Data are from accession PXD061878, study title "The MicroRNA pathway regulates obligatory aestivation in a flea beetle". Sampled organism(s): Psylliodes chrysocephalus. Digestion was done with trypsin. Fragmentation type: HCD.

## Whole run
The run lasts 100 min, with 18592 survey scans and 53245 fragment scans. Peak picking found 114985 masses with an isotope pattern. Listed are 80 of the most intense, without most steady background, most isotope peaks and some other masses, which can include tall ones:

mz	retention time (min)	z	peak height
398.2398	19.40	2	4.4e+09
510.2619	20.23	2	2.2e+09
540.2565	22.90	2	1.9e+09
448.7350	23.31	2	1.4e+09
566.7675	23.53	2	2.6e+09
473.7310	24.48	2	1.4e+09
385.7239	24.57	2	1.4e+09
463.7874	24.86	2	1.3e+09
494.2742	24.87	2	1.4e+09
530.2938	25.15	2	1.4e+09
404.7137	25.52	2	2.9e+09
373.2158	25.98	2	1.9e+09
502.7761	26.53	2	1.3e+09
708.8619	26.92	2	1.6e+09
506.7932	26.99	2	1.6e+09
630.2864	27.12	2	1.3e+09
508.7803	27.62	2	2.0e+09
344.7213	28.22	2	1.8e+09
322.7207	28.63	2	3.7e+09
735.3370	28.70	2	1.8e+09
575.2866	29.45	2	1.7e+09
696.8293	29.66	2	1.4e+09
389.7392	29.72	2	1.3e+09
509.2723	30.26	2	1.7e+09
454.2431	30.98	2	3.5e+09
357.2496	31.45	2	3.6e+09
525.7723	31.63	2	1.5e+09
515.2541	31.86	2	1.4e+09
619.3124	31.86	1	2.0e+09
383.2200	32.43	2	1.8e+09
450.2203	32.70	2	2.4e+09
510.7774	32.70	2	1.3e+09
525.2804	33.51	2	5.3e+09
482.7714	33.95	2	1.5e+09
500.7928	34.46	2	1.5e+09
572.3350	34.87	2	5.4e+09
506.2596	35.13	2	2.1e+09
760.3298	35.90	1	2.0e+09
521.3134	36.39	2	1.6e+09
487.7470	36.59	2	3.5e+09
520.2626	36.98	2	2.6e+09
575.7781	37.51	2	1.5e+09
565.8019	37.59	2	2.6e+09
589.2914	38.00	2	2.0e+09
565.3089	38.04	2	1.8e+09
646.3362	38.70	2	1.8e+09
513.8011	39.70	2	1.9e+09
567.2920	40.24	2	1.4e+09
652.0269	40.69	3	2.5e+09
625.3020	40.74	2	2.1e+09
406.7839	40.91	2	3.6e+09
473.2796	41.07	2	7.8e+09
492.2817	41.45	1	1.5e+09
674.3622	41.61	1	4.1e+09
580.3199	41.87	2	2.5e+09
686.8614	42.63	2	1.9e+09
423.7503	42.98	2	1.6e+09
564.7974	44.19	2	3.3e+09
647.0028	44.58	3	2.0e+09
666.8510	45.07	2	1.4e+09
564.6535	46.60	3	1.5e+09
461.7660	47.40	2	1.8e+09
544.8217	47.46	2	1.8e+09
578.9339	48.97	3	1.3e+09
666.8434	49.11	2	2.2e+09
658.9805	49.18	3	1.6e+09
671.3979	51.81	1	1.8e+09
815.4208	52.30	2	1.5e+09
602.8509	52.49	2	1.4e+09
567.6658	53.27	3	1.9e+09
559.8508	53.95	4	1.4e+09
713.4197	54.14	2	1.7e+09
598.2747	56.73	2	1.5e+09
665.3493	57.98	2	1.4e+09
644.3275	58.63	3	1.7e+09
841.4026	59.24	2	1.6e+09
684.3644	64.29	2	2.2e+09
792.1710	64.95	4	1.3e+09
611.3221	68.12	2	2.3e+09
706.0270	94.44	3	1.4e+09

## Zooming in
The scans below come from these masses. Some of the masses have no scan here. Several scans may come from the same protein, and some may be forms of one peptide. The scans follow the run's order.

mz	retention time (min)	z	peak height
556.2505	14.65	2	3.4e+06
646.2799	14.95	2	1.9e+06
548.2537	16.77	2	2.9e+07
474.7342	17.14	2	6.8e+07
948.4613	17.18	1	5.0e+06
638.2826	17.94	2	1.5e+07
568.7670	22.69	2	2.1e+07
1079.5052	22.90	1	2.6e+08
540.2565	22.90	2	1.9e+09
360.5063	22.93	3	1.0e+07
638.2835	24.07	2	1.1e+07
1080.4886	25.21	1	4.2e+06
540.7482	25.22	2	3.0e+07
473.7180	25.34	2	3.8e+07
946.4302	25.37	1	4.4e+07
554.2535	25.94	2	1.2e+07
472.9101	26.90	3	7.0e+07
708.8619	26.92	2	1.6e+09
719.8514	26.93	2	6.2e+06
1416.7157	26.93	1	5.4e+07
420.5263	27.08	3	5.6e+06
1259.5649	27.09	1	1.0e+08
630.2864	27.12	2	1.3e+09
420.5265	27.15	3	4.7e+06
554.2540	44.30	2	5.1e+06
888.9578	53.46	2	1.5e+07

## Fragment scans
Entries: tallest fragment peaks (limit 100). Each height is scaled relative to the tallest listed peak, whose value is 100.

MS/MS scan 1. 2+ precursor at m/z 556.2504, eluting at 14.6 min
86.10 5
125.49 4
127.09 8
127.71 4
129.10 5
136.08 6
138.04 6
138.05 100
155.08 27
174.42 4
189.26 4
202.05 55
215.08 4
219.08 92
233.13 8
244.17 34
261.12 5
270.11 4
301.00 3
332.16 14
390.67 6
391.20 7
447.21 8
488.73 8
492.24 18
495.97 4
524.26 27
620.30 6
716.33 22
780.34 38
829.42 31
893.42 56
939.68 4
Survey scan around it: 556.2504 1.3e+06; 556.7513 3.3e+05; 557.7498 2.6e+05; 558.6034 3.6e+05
Potential peptides:
#1 AM[Oxidation]IC[Carbamidomethyl]QTM[Oxidation]PK	near certain, 99%
Protein: Uncharacterized protein (PSYICH_LOCUS2983, A0A9P0CMK9)
Fragment ions: 219.08 -> b2; 893.42 -> y7; 780.34 -> y6; 244.17 -> y2; 829.42 -> y7-CH4SO; 155.08 -> b2-CH4SO; 492.24 -> y4; 332.16 -> b3; 447.21 -> y7++; 233.13 -> int. M[Oxidation]I-CO; 391.20 -> y3; 390.67 -> y6++; 620.30 -> y5; 129.10 -> y1-H2O; 86.10 -> imm L/I; 261.12 -> int. M[Oxidation]I

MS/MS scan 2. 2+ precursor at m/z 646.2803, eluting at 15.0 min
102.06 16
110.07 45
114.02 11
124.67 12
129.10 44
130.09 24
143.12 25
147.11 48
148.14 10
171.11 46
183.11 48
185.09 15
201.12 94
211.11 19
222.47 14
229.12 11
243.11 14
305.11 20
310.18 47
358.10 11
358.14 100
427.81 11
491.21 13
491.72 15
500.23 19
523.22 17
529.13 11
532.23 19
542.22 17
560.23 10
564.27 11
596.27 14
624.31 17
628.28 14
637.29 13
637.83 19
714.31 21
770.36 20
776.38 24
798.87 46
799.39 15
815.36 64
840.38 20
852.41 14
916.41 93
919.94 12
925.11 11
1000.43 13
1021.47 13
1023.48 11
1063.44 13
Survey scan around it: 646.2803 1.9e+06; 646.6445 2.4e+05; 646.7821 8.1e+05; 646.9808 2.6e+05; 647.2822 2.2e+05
Potential peptides:
#1 EVM[Oxidation]TTM[Oxidation]EQYK	near certain, 99%
Protein: Uncharacterized protein (PSYICH_LOCUS2983, A0A9P0CMK9)
Fragment ions: 358.14 -> b3-H2O; 201.12 -> a2; 916.41 -> y7; 815.36 -> y6; 147.11 -> y1; 310.18 -> y2; 129.10 -> y1-H2O; 130.09 -> y1-NH3; 714.31 -> y5; 211.11 -> b2-H2O; 500.23 -> y8-CH4SO++; 532.23 -> y8++; 523.22 -> y8-H2O++; 102.06 -> a1; 852.41 -> y7-CH4SO; 1063.44 -> y8; 229.12 -> b2; 560.23 -> b5-H2O

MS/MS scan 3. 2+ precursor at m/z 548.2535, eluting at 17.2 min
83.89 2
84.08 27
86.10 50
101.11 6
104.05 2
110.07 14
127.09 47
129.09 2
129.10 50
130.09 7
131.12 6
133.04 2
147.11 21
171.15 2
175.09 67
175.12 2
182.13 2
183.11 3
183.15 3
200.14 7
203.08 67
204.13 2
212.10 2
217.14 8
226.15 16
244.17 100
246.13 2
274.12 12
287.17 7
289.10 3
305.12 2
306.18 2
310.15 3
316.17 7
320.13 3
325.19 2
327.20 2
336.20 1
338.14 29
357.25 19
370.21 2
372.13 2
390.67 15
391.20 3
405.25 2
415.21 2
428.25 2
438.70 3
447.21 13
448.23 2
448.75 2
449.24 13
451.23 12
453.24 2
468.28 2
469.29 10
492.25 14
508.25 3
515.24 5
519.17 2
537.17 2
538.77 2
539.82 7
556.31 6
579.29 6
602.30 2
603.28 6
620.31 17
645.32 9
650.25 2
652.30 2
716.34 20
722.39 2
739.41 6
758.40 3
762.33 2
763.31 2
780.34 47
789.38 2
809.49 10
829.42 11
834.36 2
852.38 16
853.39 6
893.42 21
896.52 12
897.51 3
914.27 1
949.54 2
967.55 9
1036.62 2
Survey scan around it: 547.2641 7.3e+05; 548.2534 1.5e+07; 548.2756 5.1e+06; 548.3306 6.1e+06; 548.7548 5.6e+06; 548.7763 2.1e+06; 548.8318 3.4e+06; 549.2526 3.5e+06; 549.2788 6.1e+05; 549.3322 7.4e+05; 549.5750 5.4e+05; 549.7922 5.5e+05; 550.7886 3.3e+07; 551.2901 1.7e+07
Compared with scan 1, the neutral mass is about 15.99 Da lighter. Shared peaks include scan 1's y2, y3, y4, y5, y6, y6++, y7 and y7++. Moved by the same mass: scan 1's b2 to 203.08, b3 to 316.17.
Potential peptides:
#1 AMIC[Carbamidomethyl]QTM[Oxidation]PK	near certain, 99%
Protein: Uncharacterized protein (PSYICH_LOCUS2983, A0A9P0CMK9)
Fragment ions: 244.17 -> y2; 175.09 -> a2; 203.08 -> b2; 86.10 -> imm L/I; 129.10 -> y1-H2O; 780.34 -> y6; 84.08 -> imm K-NH3; 147.11 -> y1; 893.42 -> y7; 716.34 -> y6-CH4SO; 620.31 -> y5; 226.15 -> y2-H2O; 390.67 -> y6++; 492.25 -> y4; 447.21 -> y7++; 274.12 -> int. IC[Carbamidomethyl]; 829.42 -> y7-CH4SO; 316.17 -> b3; 130.09 -> y1-NH3; 101.11 -> imm K; 603.28 -> y5-NH3; 556.31 -> y5-CH4SO; 289.10 -> int. C[Carbamidomethyl]Q; 391.20 -> y3; 438.70 -> y7-NH3++; 428.25 -> y4-CH4SO; 133.04 -> imm C(cam); 246.13 -> int. IC[Carbamidomethyl]-CO; 327.20 -> y3-CH4SO; 104.05 -> imm M; 762.33 -> y6-H2O; 763.31 -> y6-NH3; 602.30 -> y5-H2O; 415.21 -> y7-CH4SO++
Probably co-isolated: KASPNLQPLK (2+, m/z 548.33): 200.14 -> b2; 287.17 -> b3; 357.25 -> y3; 739.41 -> b7; 809.49 -> y7; 896.52 -> y8; 949.54 -> b9; 967.55 -> y9

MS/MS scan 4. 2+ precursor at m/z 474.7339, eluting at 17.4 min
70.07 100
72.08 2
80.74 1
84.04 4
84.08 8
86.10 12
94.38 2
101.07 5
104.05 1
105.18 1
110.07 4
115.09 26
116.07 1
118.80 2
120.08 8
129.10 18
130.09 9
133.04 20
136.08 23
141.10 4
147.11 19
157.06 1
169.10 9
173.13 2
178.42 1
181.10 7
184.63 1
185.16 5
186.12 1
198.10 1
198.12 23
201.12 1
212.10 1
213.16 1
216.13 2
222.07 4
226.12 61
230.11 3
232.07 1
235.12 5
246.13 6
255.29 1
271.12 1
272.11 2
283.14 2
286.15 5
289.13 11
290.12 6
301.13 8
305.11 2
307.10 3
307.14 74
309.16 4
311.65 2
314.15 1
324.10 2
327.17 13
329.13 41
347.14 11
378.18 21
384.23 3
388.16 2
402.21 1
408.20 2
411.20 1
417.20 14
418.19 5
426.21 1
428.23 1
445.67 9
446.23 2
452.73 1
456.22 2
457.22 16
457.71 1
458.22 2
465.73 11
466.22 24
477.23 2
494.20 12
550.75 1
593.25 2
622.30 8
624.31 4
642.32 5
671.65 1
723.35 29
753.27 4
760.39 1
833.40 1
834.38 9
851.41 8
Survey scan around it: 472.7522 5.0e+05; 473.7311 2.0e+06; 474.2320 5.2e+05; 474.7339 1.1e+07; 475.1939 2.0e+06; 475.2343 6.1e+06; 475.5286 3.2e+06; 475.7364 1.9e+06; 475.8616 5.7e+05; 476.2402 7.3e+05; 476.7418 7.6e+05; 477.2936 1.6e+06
Potential peptides:
#1 PQTFPAC[Carbamidomethyl]K	near certain, 99%
Protein: Uncharacterized protein (PSYICH_LOCUS2983, A0A9P0CMK9)
Fragment ions: 70.07 -> imm P; 307.14 -> y2; 226.12 -> b2; 329.13 -> int. PAC[Carbamidomethyl]; 723.35 -> y6; 466.22 -> parent-NH3++; 198.12 -> a2; 378.18 -> y3; 133.04 -> imm C(cam); 147.11 -> y1; 129.10 -> y1-H2O; 457.22 -> y4-H2O; 417.20 -> y7-H2O++; 327.17 -> b3; 289.13 -> y2-H2O; 465.73 -> parent-H2O++; 834.38 -> y7-NH3; 169.10 -> int. PA; 130.09 -> y1-NH3; 622.30 -> y5; 84.08 -> imm K-NH3; 851.41 -> y7; 120.08 -> imm F; 290.12 -> y2-NH3; 101.07 -> imm Q; 642.32 -> b6; 141.10 -> int. PA-CO; 309.16 -> b3-H2O; 84.04 -> imm Q-NH3; 624.31 -> b6-H2O; 230.11 -> int. QT; 456.22 -> b4-H2O; 311.65 -> y5++; 426.21 -> y7++; 833.40 -> y7-H2O; 212.10 -> int. QT-H2O; 232.07 -> int. AC[Carbamidomethyl]

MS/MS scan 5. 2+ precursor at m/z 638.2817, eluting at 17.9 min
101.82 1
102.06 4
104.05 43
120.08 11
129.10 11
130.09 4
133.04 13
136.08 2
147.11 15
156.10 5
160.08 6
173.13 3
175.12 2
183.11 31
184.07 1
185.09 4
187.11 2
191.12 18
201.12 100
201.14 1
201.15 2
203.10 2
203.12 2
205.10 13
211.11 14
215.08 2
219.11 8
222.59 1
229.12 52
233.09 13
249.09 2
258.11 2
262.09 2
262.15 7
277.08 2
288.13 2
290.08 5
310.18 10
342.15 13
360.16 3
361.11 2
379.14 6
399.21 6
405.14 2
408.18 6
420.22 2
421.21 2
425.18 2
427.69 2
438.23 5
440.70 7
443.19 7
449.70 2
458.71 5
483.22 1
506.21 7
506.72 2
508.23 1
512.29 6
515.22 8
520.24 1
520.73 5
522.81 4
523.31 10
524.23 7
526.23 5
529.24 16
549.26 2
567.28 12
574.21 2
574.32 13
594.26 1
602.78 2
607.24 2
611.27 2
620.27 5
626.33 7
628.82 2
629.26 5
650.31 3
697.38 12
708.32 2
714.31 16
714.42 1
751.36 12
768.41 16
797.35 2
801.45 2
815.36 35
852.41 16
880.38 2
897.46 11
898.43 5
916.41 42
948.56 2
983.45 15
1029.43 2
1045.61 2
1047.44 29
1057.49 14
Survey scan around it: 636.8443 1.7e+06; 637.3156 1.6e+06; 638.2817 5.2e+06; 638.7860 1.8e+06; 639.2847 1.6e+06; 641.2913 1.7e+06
Against scan 2, this peptide measures about 16.00 Da lighter. The peaks in common include that scan's b2, y1, y2, y5, y6 and y7. Shifted by that mass, divided by the ion's charge: scan 2's y8 to 1047.44, y8++ to 524.23.
Potential peptides:
#1 EVMTTM[Oxidation]EQYK	near certain, 99%
Protein: Uncharacterized protein (PSYICH_LOCUS2983, A0A9P0CMK9)
Fragment ions: 201.12 -> a2; 229.12 -> b2; 104.05 -> imm M; 916.41 -> y7; 815.36 -> y6; 1047.44 -> y8; 714.31 -> y5; 852.41 -> y7-CH4SO; 983.45 -> y8-CH4SO; 147.11 -> y1; 211.11 -> b2-H2O; 205.10 -> int. MT-CO; 233.09 -> int. MT; 342.15 -> b3-H2O; 751.36 -> y6-CH4SO; 567.28 -> y4; 129.10 -> y1-H2O; 310.18 -> y2; 515.22 -> y8-H2O++; 524.23 -> y8++; 443.19 -> b4-H2O; 408.18 -> y6++; 438.23 -> y3; 458.71 -> y7++; 130.09 -> y1-NH3; 102.06 -> a1; 185.09 -> int. TT-H2O; 650.31 -> y5-CH4SO; 360.16 -> b3; 449.70 -> y7-H2O++; 215.08 -> int. MT-H2O; 405.14 -> int. M[Oxidation]EQ; 421.21 -> y3-NH3; 136.08 -> imm Y; 797.35 -> y6-H2O; 249.09 -> int. TM[Oxidation]; 420.22 -> y3-H2O; 203.10 -> int. TT; 549.26 -> y4-H2O; 277.08 -> int. M[Oxidation]E; 258.11 -> int. EQ

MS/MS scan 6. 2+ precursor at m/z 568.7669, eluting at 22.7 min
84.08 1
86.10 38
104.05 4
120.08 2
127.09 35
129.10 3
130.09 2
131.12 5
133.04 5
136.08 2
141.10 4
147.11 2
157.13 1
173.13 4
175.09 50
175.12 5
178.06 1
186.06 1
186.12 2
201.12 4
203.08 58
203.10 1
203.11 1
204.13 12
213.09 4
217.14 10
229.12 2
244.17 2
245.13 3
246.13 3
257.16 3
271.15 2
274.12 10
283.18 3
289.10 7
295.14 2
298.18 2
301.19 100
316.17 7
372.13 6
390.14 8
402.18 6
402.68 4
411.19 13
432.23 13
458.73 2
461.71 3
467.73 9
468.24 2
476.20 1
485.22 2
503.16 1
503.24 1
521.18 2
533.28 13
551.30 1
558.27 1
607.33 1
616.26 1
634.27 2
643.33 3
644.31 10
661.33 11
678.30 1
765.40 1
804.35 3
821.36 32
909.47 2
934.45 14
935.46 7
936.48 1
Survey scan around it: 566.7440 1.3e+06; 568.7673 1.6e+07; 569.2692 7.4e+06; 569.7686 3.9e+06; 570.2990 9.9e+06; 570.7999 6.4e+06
Potential peptides:
#1 AMIC[Carbamidomethyl]QTMPK[Carbamidomethyl]	toss-up, 45%
#2 AMIC[Carbamidomethyl]QTM[Carbamidomethyl]PK	long shot, 5%
#3 none of these	toss-up, 50%
Protein: Uncharacterized protein (PSYICH_LOCUS2983, A0A9P0CMK9), if the peptide is right
Fragment ions, assuming the first: 301.19 -> y2; 203.08 -> b2; 175.09 -> a2; 86.10 -> imm L/I; 821.36 -> y6; 934.45 -> y7; 432.23 -> y3; 411.19 -> y6++; 533.28 -> y4; 204.13 -> y1; 661.33 -> y5; 274.12 -> int. IC[Carbamidomethyl]; 217.14 -> int. MI-CO; 644.31 -> y5-NH3; 467.73 -> y7++; 390.14 -> int. C[Carbamidomethyl]QT; 289.10 -> int. C[Carbamidomethyl]Q; 316.17 -> b3; 402.18 -> y6-H2O++; 372.13 -> int. C[Carbamidomethyl]QT-H2O; 133.04 -> imm C(cam); 104.05 -> imm M; 402.68 -> y6-NH3++; 246.13 -> int. IC[Carbamidomethyl]-CO; 245.13 -> int. MI; 643.33 -> y5-H2O; 283.18 -> y2-H2O; 521.18 -> int. C[Carbamidomethyl]QTM; 458.73 -> y7-H2O++; 186.12 -> y1-H2O; 476.20 -> b4

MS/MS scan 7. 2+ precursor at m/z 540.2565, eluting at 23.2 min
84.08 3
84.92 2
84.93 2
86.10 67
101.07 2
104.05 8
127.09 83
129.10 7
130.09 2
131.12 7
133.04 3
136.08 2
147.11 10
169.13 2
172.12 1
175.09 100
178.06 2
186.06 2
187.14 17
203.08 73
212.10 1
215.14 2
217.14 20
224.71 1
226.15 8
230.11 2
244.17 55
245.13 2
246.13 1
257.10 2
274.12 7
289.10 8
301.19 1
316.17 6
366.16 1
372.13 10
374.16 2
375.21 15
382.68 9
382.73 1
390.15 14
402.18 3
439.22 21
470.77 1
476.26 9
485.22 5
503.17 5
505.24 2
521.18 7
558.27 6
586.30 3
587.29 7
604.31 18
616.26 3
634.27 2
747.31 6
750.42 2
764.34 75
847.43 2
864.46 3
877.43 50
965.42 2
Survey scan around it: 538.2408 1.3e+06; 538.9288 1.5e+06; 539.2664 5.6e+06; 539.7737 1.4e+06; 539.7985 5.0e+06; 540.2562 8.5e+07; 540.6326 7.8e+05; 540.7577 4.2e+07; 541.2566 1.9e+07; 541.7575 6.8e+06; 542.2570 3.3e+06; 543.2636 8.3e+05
Against scan 3, this peptide measures about 15.99 Da lighter. The peaks in common include that scan's b2, b3, y1 and y2. Moved by the same mass, divided by the ion's charge: that scan's y3 to 375.21, y4 to 476.26, y5 to 604.31, y6 to 764.34, y6++ to 382.68.
Potential peptides:
#1 AMIC[Carbamidomethyl]QTMPK	near certain, 99%
Protein: Uncharacterized protein (PSYICH_LOCUS2983, A0A9P0CMK9)
Fragment ions: 175.09 -> a2; 764.34 -> y6; 203.08 -> b2; 86.10 -> imm L/I; 244.17 -> y2; 877.43 -> y7; 439.22 -> y7++; 217.14 -> int. MI-CO; 604.31 -> y5; 375.21 -> y3; 390.15 -> int. C[Carbamidomethyl]QT; 147.11 -> y1; 372.13 -> int. C[Carbamidomethyl]QT-H2O; 382.68 -> y6++; 476.26 -> y4; 226.15 -> y2-H2O; 104.05 -> imm M; 289.10 -> int. C[Carbamidomethyl]Q; 587.29 -> y5-NH3; 521.18 -> int. C[Carbamidomethyl]QTM; 129.10 -> y1-H2O; 274.12 -> int. IC[Carbamidomethyl]; 747.31 -> y6-NH3; 316.17 -> b3; 84.08 -> imm K-NH3; 133.04 -> imm C(cam); 586.30 -> y5-H2O; 402.18 -> int. IC[Carbamidomethyl]Q; 101.07 -> imm Q; 245.13 -> int. MI; 230.11 -> int. QT; 374.16 -> y6-NH3++; 130.09 -> y1-NH3; 246.13 -> int. IC[Carbamidomethyl]-CO; 212.10 -> int. QT-H2O

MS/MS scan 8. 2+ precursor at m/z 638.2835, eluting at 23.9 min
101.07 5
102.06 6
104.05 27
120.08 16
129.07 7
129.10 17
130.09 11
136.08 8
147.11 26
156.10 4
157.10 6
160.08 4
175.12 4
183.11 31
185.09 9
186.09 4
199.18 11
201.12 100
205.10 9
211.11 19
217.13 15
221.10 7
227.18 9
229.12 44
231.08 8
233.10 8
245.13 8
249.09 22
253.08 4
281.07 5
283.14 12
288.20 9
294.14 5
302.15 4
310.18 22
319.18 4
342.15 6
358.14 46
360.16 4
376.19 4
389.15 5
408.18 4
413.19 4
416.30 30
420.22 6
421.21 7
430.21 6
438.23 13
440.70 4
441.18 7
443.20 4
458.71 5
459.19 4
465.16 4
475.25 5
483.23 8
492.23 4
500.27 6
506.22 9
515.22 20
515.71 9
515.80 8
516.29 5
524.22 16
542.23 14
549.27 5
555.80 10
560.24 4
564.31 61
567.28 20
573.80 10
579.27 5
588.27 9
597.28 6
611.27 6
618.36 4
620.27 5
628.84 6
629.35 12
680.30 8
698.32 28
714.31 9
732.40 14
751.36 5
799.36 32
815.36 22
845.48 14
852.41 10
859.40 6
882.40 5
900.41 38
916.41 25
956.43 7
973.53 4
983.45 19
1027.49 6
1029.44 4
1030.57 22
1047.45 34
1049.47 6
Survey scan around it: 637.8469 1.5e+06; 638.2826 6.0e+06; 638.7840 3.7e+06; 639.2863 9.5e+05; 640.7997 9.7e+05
The same precursor as scan 5, but 6 min later. A modification may sit on another residue here, which would move the fragments between the two sites. Shared peaks include that scan's b2, y1, y2, y3, y4, y8 and y8++.
Potential peptides:
#1 EVM[Oxidation]TTMEQYK	very likely, 95%
#2 EVMTTM[Oxidation]EQYK	long shot, 5%
Protein: Uncharacterized protein (PSYICH_LOCUS2983, A0A9P0CMK9)
Fragment ions, assuming the first: 201.12 -> a2; 358.14 -> b3-H2O; 229.12 -> b2; 900.41 -> y7; 1047.45 -> y8; 799.36 -> y6; 698.32 -> y5; 104.05 -> imm M; 147.11 -> y1; 310.18 -> y2; 249.09 -> int. M[Oxidation]T; 515.22 -> y8-H2O++; 567.28 -> y4; 211.11 -> b2-H2O; 983.45 -> y8-CH4SO; 129.10 -> y1-H2O; 524.22 -> y8++; 438.23 -> y3; 130.09 -> y1-NH3; 515.71 -> y8-NH3++; 205.10 -> int. TM-CO; 233.10 -> int. TM; 680.30 -> y5-H2O; 231.08 -> int. M[Oxidation]T-H2O; 136.08 -> imm Y; 421.21 -> y3-NH3; 221.10 -> int. M[Oxidation]T-CO; 420.22 -> y3-H2O; 102.06 -> a1; 882.40 -> y7-H2O; 549.27 -> y4-H2O; 389.15 -> int. MEQ; 101.07 -> imm Q; 560.24 -> b5-H2O; 459.19 -> b4-H2O; 492.23 -> y8-CH4SO++; 1029.44 -> y8-H2O

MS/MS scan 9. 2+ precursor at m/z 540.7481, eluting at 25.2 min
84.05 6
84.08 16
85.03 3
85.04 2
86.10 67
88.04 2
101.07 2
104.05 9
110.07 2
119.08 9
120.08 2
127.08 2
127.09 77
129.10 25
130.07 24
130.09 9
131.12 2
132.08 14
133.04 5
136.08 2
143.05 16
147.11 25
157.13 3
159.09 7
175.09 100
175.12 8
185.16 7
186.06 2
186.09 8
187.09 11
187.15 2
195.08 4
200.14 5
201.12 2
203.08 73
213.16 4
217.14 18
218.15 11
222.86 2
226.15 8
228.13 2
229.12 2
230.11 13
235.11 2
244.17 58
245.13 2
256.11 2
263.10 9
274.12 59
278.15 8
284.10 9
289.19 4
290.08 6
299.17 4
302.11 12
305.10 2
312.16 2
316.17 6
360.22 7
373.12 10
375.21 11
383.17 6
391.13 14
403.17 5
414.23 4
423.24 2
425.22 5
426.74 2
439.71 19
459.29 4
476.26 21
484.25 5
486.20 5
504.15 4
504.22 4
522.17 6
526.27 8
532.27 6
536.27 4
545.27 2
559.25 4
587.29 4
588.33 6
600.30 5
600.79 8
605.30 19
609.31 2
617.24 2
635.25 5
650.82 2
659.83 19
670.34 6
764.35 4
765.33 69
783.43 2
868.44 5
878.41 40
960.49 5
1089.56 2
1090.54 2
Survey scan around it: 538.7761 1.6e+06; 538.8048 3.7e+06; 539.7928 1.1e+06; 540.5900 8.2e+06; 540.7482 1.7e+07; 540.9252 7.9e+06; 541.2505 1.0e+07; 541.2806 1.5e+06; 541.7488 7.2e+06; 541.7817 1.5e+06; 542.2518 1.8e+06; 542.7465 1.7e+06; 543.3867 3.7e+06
Relative to scan 7, this peptide measures about 0.98 Da heavier. The peaks in common include that scan's b2, b3, y1, y2, y3 and y4. Moved by the same mass, divided by the ion's charge: scan 7's y5 to 605.30, y6 to 765.33, y6++ to 383.17, y7 to 878.41, y7++ to 439.71.
Potential peptides:
#1 AMIC[Carbamidomethyl]Q[Deamidated]TMPK	near certain, 99%
Protein: Uncharacterized protein (PSYICH_LOCUS2983, A0A9P0CMK9)
Fragment ions: 175.09 -> a2; 203.08 -> b2; 765.33 -> y6; 86.10 -> imm L/I; 244.17 -> y2; 878.41 -> y7; 129.10 -> y1-H2O; 147.11 -> y1; 476.26 -> y4; 605.30 -> y5; 439.71 -> y7++; 217.14 -> int. MI-CO; 84.08 -> imm K-NH3; 391.13 -> int. C[Carbamidomethyl]Q[Deamidated]T; 375.21 -> y3; 373.12 -> int. C[Carbamidomethyl]Q[Deamidated]T-H2O; 104.05 -> imm M; 130.09 -> y1-NH3; 226.15 -> y2-H2O; 383.17 -> y6++; 290.08 -> int. C[Carbamidomethyl]Q[Deamidated]; 522.17 -> int. C[Carbamidomethyl]Q[Deamidated]TM; 316.17 -> b3; 133.04 -> imm C(cam); 403.17 -> int. IC[Carbamidomethyl]Q[Deamidated]; 587.29 -> y5-H2O; 245.13 -> int. MI

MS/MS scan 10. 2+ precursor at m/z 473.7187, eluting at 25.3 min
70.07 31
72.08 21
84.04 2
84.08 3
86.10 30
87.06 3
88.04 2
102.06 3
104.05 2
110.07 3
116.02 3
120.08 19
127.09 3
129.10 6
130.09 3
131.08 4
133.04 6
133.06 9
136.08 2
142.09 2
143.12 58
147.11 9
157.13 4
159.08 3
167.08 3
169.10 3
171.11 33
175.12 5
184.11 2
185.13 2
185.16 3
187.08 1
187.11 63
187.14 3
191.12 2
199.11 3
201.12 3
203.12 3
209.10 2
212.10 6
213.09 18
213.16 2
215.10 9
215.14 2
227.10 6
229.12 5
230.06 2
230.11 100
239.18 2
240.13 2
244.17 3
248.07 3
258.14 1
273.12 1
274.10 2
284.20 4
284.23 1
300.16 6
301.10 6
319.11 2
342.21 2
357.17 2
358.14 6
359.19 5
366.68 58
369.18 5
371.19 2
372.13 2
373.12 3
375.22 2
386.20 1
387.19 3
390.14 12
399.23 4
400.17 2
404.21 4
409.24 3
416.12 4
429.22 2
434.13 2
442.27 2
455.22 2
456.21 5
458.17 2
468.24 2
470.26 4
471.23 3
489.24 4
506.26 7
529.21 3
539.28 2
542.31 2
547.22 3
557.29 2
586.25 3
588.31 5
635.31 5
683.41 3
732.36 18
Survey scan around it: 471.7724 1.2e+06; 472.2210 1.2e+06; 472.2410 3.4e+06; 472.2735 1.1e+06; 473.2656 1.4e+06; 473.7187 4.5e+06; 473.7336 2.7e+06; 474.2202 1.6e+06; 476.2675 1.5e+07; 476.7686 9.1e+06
Potential peptides:
#1 AVLDASC[Carbamidomethyl]PN	near certain, 99%
Protein: Uncharacterized protein (PSYICH_LOCUS2983, A0A9P0CMK9)
Fragment ions: 230.11 -> y2; 143.12 -> a2; 171.11 -> b2; 70.07 -> imm P; 86.10 -> imm L/I; 72.08 -> imm V; 213.09 -> y2-NH3; 390.14 -> y3; 133.06 -> y1; 133.04 -> imm C(cam); 212.10 -> y2-H2O; 300.16 -> int. LDA; 301.10 -> int. ASC[Carbamidomethyl]-H2O; 229.12 -> int. LD; 399.23 -> b4; 470.26 -> b5; 284.20 -> b3; 131.08 -> int. AS-CO; 185.16 -> int. VL-CO; 373.12 -> y3-NH3; 201.12 -> int. LD-CO; 159.08 -> int. AS; 248.07 -> int. SC[Carbamidomethyl]; 387.19 -> int. LDAS; 87.06 -> imm N; 319.11 -> int. ASC[Carbamidomethyl]; 372.13 -> y3-H2O; 88.04 -> imm D; 230.06 -> int. SC[Carbamidomethyl]-H2O; 557.29 -> b6; 442.27 -> a5; 274.10 -> int. DAS; 213.16 -> int. VL; 539.28 -> b6-H2O; 434.13 -> int. DASC[Carbamidomethyl]

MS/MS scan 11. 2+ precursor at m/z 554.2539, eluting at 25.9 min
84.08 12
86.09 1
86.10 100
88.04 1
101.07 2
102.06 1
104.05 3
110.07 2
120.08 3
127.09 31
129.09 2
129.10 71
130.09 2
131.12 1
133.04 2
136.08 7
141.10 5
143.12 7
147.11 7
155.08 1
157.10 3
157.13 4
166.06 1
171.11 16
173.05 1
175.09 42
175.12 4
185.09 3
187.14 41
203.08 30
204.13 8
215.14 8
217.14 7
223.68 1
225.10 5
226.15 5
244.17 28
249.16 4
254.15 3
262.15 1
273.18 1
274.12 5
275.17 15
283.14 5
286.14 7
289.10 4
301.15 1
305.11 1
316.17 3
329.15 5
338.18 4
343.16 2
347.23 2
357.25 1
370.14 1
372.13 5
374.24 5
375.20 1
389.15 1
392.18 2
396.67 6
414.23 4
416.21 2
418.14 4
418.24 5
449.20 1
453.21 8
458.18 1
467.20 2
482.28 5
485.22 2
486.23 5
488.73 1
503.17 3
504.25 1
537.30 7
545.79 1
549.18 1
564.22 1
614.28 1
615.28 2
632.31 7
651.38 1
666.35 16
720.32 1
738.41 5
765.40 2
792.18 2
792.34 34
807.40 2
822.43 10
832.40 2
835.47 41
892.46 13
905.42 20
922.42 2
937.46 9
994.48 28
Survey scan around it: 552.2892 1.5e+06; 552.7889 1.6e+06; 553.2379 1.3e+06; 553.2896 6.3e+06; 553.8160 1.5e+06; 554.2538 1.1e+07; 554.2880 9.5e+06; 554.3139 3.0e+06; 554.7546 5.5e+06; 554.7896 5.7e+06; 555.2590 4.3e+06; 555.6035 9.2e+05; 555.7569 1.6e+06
Compared with scan 7, this peptide measures about 27.99 Da heavier. Recurring here: that scan's b2, b3, y1 and y2. Shifted by that mass, divided by the ion's charge: scan 7's y4 to 504.25, y5 to 632.31, y6 to 792.34, y6++ to 396.67, y7 to 905.42.
Potential peptides:
#1 AMIC[Carbamidomethyl]QT[Formyl]MPK	very likely, 90%
Protein: Uncharacterized protein (PSYICH_LOCUS2983, A0A9P0CMK9)
Fragment ions: 86.10 -> imm L/I; 129.10 -> y1-H2O; 175.09 -> a2; 792.34 -> y6; 203.08 -> b2; 244.17 -> y2; 905.42 -> y7; 84.08 -> imm K-NH3; 453.21 -> y7++; 147.11 -> y1; 632.31 -> y5; 396.67 -> y6++; 486.23 -> y4-H2O; 226.15 -> y2-H2O; 418.14 -> int. C[Carbamidomethyl]QT[Formyl]; 104.05 -> imm M; 316.17 -> b3; 133.04 -> imm C(cam); 615.28 -> y5-NH3; 101.07 -> imm Q; 130.09 -> y1-NH3; 549.18 -> int. C[Carbamidomethyl]QT[Formyl]M; 504.25 -> y4

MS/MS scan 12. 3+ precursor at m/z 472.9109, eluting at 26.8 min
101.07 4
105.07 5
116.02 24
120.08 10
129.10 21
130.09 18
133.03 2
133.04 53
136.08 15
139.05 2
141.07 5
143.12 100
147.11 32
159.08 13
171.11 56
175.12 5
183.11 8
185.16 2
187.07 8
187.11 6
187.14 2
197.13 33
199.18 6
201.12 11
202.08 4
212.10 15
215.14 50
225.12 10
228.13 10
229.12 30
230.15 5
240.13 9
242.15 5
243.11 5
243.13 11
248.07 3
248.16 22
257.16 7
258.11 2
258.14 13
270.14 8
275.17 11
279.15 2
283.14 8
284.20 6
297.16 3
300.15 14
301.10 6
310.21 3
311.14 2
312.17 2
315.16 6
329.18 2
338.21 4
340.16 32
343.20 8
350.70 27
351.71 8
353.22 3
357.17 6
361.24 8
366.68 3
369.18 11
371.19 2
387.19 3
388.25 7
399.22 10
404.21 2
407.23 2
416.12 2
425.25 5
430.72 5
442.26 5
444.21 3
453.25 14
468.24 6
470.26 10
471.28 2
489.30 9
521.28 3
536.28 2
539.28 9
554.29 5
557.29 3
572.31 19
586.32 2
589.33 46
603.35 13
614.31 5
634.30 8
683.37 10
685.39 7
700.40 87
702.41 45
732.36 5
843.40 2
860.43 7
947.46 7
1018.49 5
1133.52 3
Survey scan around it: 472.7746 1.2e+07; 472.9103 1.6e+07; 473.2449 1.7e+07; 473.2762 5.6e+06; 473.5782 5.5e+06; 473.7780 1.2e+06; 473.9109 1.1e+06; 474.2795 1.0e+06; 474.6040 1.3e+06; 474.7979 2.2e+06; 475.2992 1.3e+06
Compared with scan 10, the neutral mass is about 470.29 Da heavier. Shared peaks include that scan's b2, b3, b4, b5 and b6. Shifted by that mass: that scan's y1 to 603.35 (y5 here), y2 to 700.40 (y6 here), y3 to 860.43 (y7 here).
Potential peptides:
#1 AVLDASC[Carbamidomethyl]PNQITK	near certain, 99%
Protein: Uncharacterized protein (PSYICH_LOCUS2983, A0A9P0CMK9)
Fragment ions: 143.12 -> a2; 700.40 -> y6; 171.11 -> b2; 133.04 -> imm C(cam); 340.16 -> int. PNQ; 147.11 -> y1; 350.70 -> y6++; 248.16 -> y2; 129.10 -> y1-H2O; 130.09 -> y1-NH3; 300.15 -> int. LDA; 453.25 -> int. PNQI; 603.35 -> y5; 470.26 -> b5; 683.37 -> y6-NH3; 399.22 -> b4; 489.30 -> y4; 539.28 -> b6-H2O; 343.20 -> int. QIT; 361.24 -> y3; 947.46 -> y8; 860.43 -> y7; 284.20 -> b3; 554.29 -> int. PNQIT; 430.72 -> y7++; 442.26 -> a5; 230.15 -> y2-H2O; 1018.49 -> y9; 101.07 -> imm Q; 387.19 -> int. LDAS; 1133.52 -> y10; 557.29 -> b6; 843.40 -> y7-NH3; 586.32 -> y5-NH3

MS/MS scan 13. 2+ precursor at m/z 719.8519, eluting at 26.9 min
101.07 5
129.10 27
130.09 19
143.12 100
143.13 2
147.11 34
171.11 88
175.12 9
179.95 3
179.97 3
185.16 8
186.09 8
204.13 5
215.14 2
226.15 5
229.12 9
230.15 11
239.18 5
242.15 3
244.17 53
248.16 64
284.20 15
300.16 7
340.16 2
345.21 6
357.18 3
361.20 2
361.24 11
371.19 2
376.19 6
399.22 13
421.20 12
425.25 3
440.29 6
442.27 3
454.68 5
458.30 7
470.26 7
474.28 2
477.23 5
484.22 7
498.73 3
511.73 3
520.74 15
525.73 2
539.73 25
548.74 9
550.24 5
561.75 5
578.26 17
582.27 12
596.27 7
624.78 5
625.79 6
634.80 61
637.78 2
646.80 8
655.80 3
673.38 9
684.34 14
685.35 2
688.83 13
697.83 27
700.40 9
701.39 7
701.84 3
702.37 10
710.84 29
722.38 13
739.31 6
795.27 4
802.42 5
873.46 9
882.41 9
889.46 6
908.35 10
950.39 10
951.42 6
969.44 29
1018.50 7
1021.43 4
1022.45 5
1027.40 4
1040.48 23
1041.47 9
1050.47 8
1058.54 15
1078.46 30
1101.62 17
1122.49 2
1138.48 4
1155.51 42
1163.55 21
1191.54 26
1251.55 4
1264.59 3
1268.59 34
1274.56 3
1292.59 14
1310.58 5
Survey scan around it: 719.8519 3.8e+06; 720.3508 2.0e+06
Potential peptides: unidentified

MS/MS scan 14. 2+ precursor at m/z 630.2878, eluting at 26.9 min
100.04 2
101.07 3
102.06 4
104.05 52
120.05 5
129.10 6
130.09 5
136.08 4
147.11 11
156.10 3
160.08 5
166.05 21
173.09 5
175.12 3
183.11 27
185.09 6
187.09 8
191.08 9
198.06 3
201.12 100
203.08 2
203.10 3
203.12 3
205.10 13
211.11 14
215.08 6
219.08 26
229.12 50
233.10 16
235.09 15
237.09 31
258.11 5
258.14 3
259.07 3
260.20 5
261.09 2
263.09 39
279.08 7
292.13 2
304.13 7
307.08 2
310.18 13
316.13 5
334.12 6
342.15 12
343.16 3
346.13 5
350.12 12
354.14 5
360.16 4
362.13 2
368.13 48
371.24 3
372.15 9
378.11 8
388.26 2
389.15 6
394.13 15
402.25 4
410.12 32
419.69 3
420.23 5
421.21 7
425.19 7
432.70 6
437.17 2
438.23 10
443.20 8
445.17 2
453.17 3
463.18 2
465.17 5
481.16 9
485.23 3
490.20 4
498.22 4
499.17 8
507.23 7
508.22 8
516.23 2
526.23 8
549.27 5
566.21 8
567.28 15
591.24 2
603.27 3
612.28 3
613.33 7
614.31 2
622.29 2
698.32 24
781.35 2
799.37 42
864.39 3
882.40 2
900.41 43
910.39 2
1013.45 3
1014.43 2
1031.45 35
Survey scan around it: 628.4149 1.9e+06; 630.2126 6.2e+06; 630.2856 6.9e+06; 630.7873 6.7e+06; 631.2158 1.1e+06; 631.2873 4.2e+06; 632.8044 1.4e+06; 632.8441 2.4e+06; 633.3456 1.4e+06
Relative to scan 5, this peptide measures about 15.99 Da lighter. The peaks in common include that scan's b2, b3, y1, y2, y3 and y4. Moved by the same mass, divided by the ion's charge: that scan's y5 to 698.32, y6 to 799.37, y7 to 900.41, y8 to 1031.45, y8++ to 516.23.
Potential peptides:
#1 EVMTTMEQYK	near certain, 99%
Protein: Uncharacterized protein (PSYICH_LOCUS2983, A0A9P0CMK9)
Fragment ions: 201.12 -> a2; 104.05 -> imm M; 229.12 -> b2; 900.41 -> y7; 799.37 -> y6; 1031.45 -> y8; 698.32 -> y5; 233.10 -> int. MT; 567.28 -> y4; 211.11 -> b2-H2O; 310.18 -> y2; 205.10 -> int. MT-CO; 342.15 -> b3-H2O; 147.11 -> y1; 438.23 -> y3; 443.20 -> b4-H2O; 421.21 -> y3-NH3; 507.23 -> y8-H2O++; 215.08 -> int. MT-H2O; 129.10 -> y1-H2O; 389.15 -> int. MEQ; 185.09 -> int. TT-H2O; 130.09 -> y1-NH3; 258.11 -> int. EQ; 549.27 -> y4-H2O; 360.16 -> b3; 102.06 -> a1; 136.08 -> imm Y; 490.20 -> int. TMEQ; 101.07 -> imm Q; 1013.45 -> y8-H2O; 203.10 -> int. TT; 463.18 -> int. TTME; 882.40 -> y7-H2O; 781.35 -> y6-H2O; 261.09 -> int. ME; 1014.43 -> y8-NH3; 516.23 -> y8++; 292.13 -> int. QY

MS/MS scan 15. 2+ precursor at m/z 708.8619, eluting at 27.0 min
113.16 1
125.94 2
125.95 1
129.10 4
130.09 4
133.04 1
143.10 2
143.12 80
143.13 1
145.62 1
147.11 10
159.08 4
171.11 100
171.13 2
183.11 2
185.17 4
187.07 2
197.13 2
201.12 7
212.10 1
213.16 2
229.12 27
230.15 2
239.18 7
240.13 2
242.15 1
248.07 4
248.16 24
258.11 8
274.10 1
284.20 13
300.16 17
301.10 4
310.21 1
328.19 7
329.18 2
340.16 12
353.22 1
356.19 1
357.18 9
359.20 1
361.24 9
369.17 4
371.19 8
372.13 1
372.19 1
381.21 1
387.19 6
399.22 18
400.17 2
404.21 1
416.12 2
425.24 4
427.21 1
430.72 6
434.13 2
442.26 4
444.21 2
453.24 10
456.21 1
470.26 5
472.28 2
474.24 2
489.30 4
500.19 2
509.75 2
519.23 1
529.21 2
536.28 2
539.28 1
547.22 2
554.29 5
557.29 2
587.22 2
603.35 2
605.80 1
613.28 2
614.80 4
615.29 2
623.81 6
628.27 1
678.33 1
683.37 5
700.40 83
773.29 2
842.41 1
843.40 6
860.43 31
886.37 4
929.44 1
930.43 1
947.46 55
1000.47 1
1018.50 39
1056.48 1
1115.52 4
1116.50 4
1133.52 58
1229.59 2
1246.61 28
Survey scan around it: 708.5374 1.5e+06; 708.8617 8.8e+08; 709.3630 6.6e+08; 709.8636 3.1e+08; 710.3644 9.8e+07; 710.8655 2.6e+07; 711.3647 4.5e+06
The same neutral mass as scan 12, at another charge and at about the same time. The peaks in common include scan 12's y4, y5, y6, y7, y7++, y8, y9 and y10.
Potential peptides:
#1 AVLDASC[Carbamidomethyl]PNQITK	near certain, 99%
Protein: Uncharacterized protein (PSYICH_LOCUS2983, A0A9P0CMK9)
Fragment ions: 171.11 -> b2; 700.40 -> y6; 143.12 -> a2; 1133.52 -> y10; 947.46 -> y8; 1018.50 -> y9; 860.43 -> y7; 1246.61 -> y11; 229.12 -> int. LD; 248.16 -> y2; 399.22 -> b4; 300.16 -> int. LDA; 284.20 -> b3; 340.16 -> int. PNQ; 453.24 -> int. PNQI; 147.11 -> y1; 361.24 -> y3; 201.12 -> int. LD-CO; 328.19 -> int. VLD; 623.81 -> y11++; 430.72 -> y7++; 843.40 -> y7-NH3; 387.19 -> int. LDAS; 470.26 -> b5; 554.29 -> int. PNQIT; 683.37 -> y6-NH3; 1116.50 -> y10-NH3; 159.08 -> int. AS; 442.26 -> a5; 129.10 -> y1-H2O; 130.09 -> y1-NH3; 489.30 -> y4; 248.07 -> int. SC[Carbamidomethyl]; 1115.52 -> y10-H2O; 185.17 -> int. VL-CO; 614.80 -> y11-H2O++; 187.07 -> int. DA; 500.19 -> int. C[Carbamidomethyl]PNQ; 603.35 -> y5; 213.16 -> int. VL; 557.29 -> b6; 230.15 -> y2-H2O; 474.24 -> y8++; 509.75 -> y9++; 615.29 -> y11-NH3++; 1229.59 -> y11-NH3; 434.13 -> int. DASC[Carbamidomethyl]; 472.28 -> y4-NH3; 133.04 -> imm C(cam); 212.10 -> int. PN; 1056.48 -> b10; 930.43 -> y8-NH3; 539.28 -> b6-H2O; 381.21 -> b4-H2O; 242.15 -> int. QI; 372.13 -> int. C[Carbamidomethyl]PN; 274.10 -> int. DAS; 356.19 -> int. NQI

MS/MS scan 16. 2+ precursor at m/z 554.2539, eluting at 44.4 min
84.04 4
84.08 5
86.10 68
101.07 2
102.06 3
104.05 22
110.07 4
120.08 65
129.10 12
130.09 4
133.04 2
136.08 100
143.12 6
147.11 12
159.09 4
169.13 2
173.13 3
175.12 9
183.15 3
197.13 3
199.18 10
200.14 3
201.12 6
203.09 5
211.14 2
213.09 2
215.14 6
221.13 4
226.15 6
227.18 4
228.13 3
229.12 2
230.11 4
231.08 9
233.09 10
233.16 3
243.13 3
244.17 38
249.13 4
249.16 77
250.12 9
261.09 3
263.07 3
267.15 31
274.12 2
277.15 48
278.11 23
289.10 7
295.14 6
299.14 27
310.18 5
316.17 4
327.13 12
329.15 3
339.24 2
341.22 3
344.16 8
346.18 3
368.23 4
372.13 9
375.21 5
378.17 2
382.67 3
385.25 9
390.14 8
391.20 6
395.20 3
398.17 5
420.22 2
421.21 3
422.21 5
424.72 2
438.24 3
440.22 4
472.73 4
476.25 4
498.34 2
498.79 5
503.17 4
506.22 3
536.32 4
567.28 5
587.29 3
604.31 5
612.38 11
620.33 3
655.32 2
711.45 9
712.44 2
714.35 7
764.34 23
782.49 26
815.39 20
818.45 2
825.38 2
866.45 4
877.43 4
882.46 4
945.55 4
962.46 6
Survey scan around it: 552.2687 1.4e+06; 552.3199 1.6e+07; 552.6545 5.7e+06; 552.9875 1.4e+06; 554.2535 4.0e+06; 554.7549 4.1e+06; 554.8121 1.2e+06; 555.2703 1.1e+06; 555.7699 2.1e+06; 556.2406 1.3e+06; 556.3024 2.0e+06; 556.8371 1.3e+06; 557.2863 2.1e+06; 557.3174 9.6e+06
Relative to scan 7, the neutral mass is about 27.99 Da heavier. Recurring here: scan 7's y1, y2, y3, y4, y5, y6, y6++ and y7. Shifted by that mass: that scan's b2 to 231.08, b3 to 344.16.
Potential peptides:
#1 [Formyl]-AMIC[Carbamidomethyl]QTMPK	very likely, 90%
Protein: Uncharacterized protein (PSYICH_LOCUS2983, A0A9P0CMK9)
Fragment ions: 86.10 -> imm L/I; 244.17 -> y2; 764.34 -> y6; 104.05 -> imm M; 129.10 -> y1-H2O; 147.11 -> y1; 372.13 -> int. C[Carbamidomethyl]QT-H2O; 231.08 -> b2; 390.14 -> int. C[Carbamidomethyl]QT; 344.16 -> b3; 226.15 -> y2-H2O; 84.08 -> imm K-NH3; 375.21 -> y3; 203.09 -> a2; 604.31 -> y5; 877.43 -> y7; 316.17 -> a3; 130.09 -> y1-NH3; 476.25 -> y4; 230.11 -> y4-NH3++; 84.04 -> imm Q-NH3; 382.67 -> y6++; 587.29 -> y5-NH3; 133.04 -> imm C(cam); 101.07 -> imm Q

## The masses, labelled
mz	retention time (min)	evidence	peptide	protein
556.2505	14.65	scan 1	AM[Oxidation]IC[Carbamidomethyl]QTM[Oxidation]PK	Uncharacterized protein (A0A9P0CMK9)
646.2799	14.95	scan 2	EVM[Oxidation]TTM[Oxidation]EQYK	Uncharacterized protein (A0A9P0CMK9)
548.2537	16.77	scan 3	AMIC[Carbamidomethyl]QTM[Oxidation]PK	Uncharacterized protein (A0A9P0CMK9)
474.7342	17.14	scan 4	PQTFPAC[Carbamidomethyl]K	Uncharacterized protein (A0A9P0CMK9)
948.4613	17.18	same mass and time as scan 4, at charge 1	PQTFPAC[Carbamidomethyl]K	Uncharacterized protein (A0A9P0CMK9)
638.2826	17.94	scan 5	EVMTTM[Oxidation]EQYK	Uncharacterized protein (A0A9P0CMK9)
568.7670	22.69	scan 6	AMIC[Carbamidomethyl]QTMPK[Carbamidomethyl] (only a guess)	Uncharacterized protein (A0A9P0CMK9), if the peptide is right
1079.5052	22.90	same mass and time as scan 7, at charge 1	AMIC[Carbamidomethyl]QTMPK	Uncharacterized protein (A0A9P0CMK9)
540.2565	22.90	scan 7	AMIC[Carbamidomethyl]QTMPK	Uncharacterized protein (A0A9P0CMK9)
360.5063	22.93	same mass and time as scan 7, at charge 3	AMIC[Carbamidomethyl]QTMPK	Uncharacterized protein (A0A9P0CMK9)
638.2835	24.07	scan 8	EVM[Oxidation]TTMEQYK (site uncertain)	Uncharacterized protein (A0A9P0CMK9)
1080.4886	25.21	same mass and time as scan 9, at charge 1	AMIC[Carbamidomethyl]Q[Deamidated]TMPK	Uncharacterized protein (A0A9P0CMK9)
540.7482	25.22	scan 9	AMIC[Carbamidomethyl]Q[Deamidated]TMPK	Uncharacterized protein (A0A9P0CMK9)
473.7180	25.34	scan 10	AVLDASC[Carbamidomethyl]PN	Uncharacterized protein (A0A9P0CMK9)
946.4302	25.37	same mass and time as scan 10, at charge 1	AVLDASC[Carbamidomethyl]PN	Uncharacterized protein (A0A9P0CMK9)
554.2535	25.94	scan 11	AMIC[Carbamidomethyl]QT[Formyl]MPK	Uncharacterized protein (A0A9P0CMK9)
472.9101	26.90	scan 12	AVLDASC[Carbamidomethyl]PNQITK	Uncharacterized protein (A0A9P0CMK9)
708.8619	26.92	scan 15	AVLDASC[Carbamidomethyl]PNQITK	Uncharacterized protein (A0A9P0CMK9)
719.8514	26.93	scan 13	unknown	-
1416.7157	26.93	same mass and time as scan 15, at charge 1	AVLDASC[Carbamidomethyl]PNQITK	Uncharacterized protein (A0A9P0CMK9)
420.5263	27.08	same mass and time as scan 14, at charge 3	EVMTTMEQYK	Uncharacterized protein (A0A9P0CMK9)
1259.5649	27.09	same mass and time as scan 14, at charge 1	EVMTTMEQYK	Uncharacterized protein (A0A9P0CMK9)
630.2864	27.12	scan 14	EVMTTMEQYK	Uncharacterized protein (A0A9P0CMK9)
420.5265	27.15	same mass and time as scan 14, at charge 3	EVMTTMEQYK	Uncharacterized protein (A0A9P0CMK9)
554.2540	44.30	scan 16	[Formyl]-AMIC[Carbamidomethyl]QTMPK	Uncharacterized protein (A0A9P0CMK9)
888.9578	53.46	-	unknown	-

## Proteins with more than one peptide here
- Scans 1, 2, 3, 4, 5, 7, 8, 9, 10, 11, 12, 14, 15 and 16: 5 peptides of Uncharacterized protein (PSYICH_LOCUS2983, A0A9P0CMK9). These scans cover residues 155-172, 179-187 and 194-206 of its 230 residues. Scan 6 may belong here too.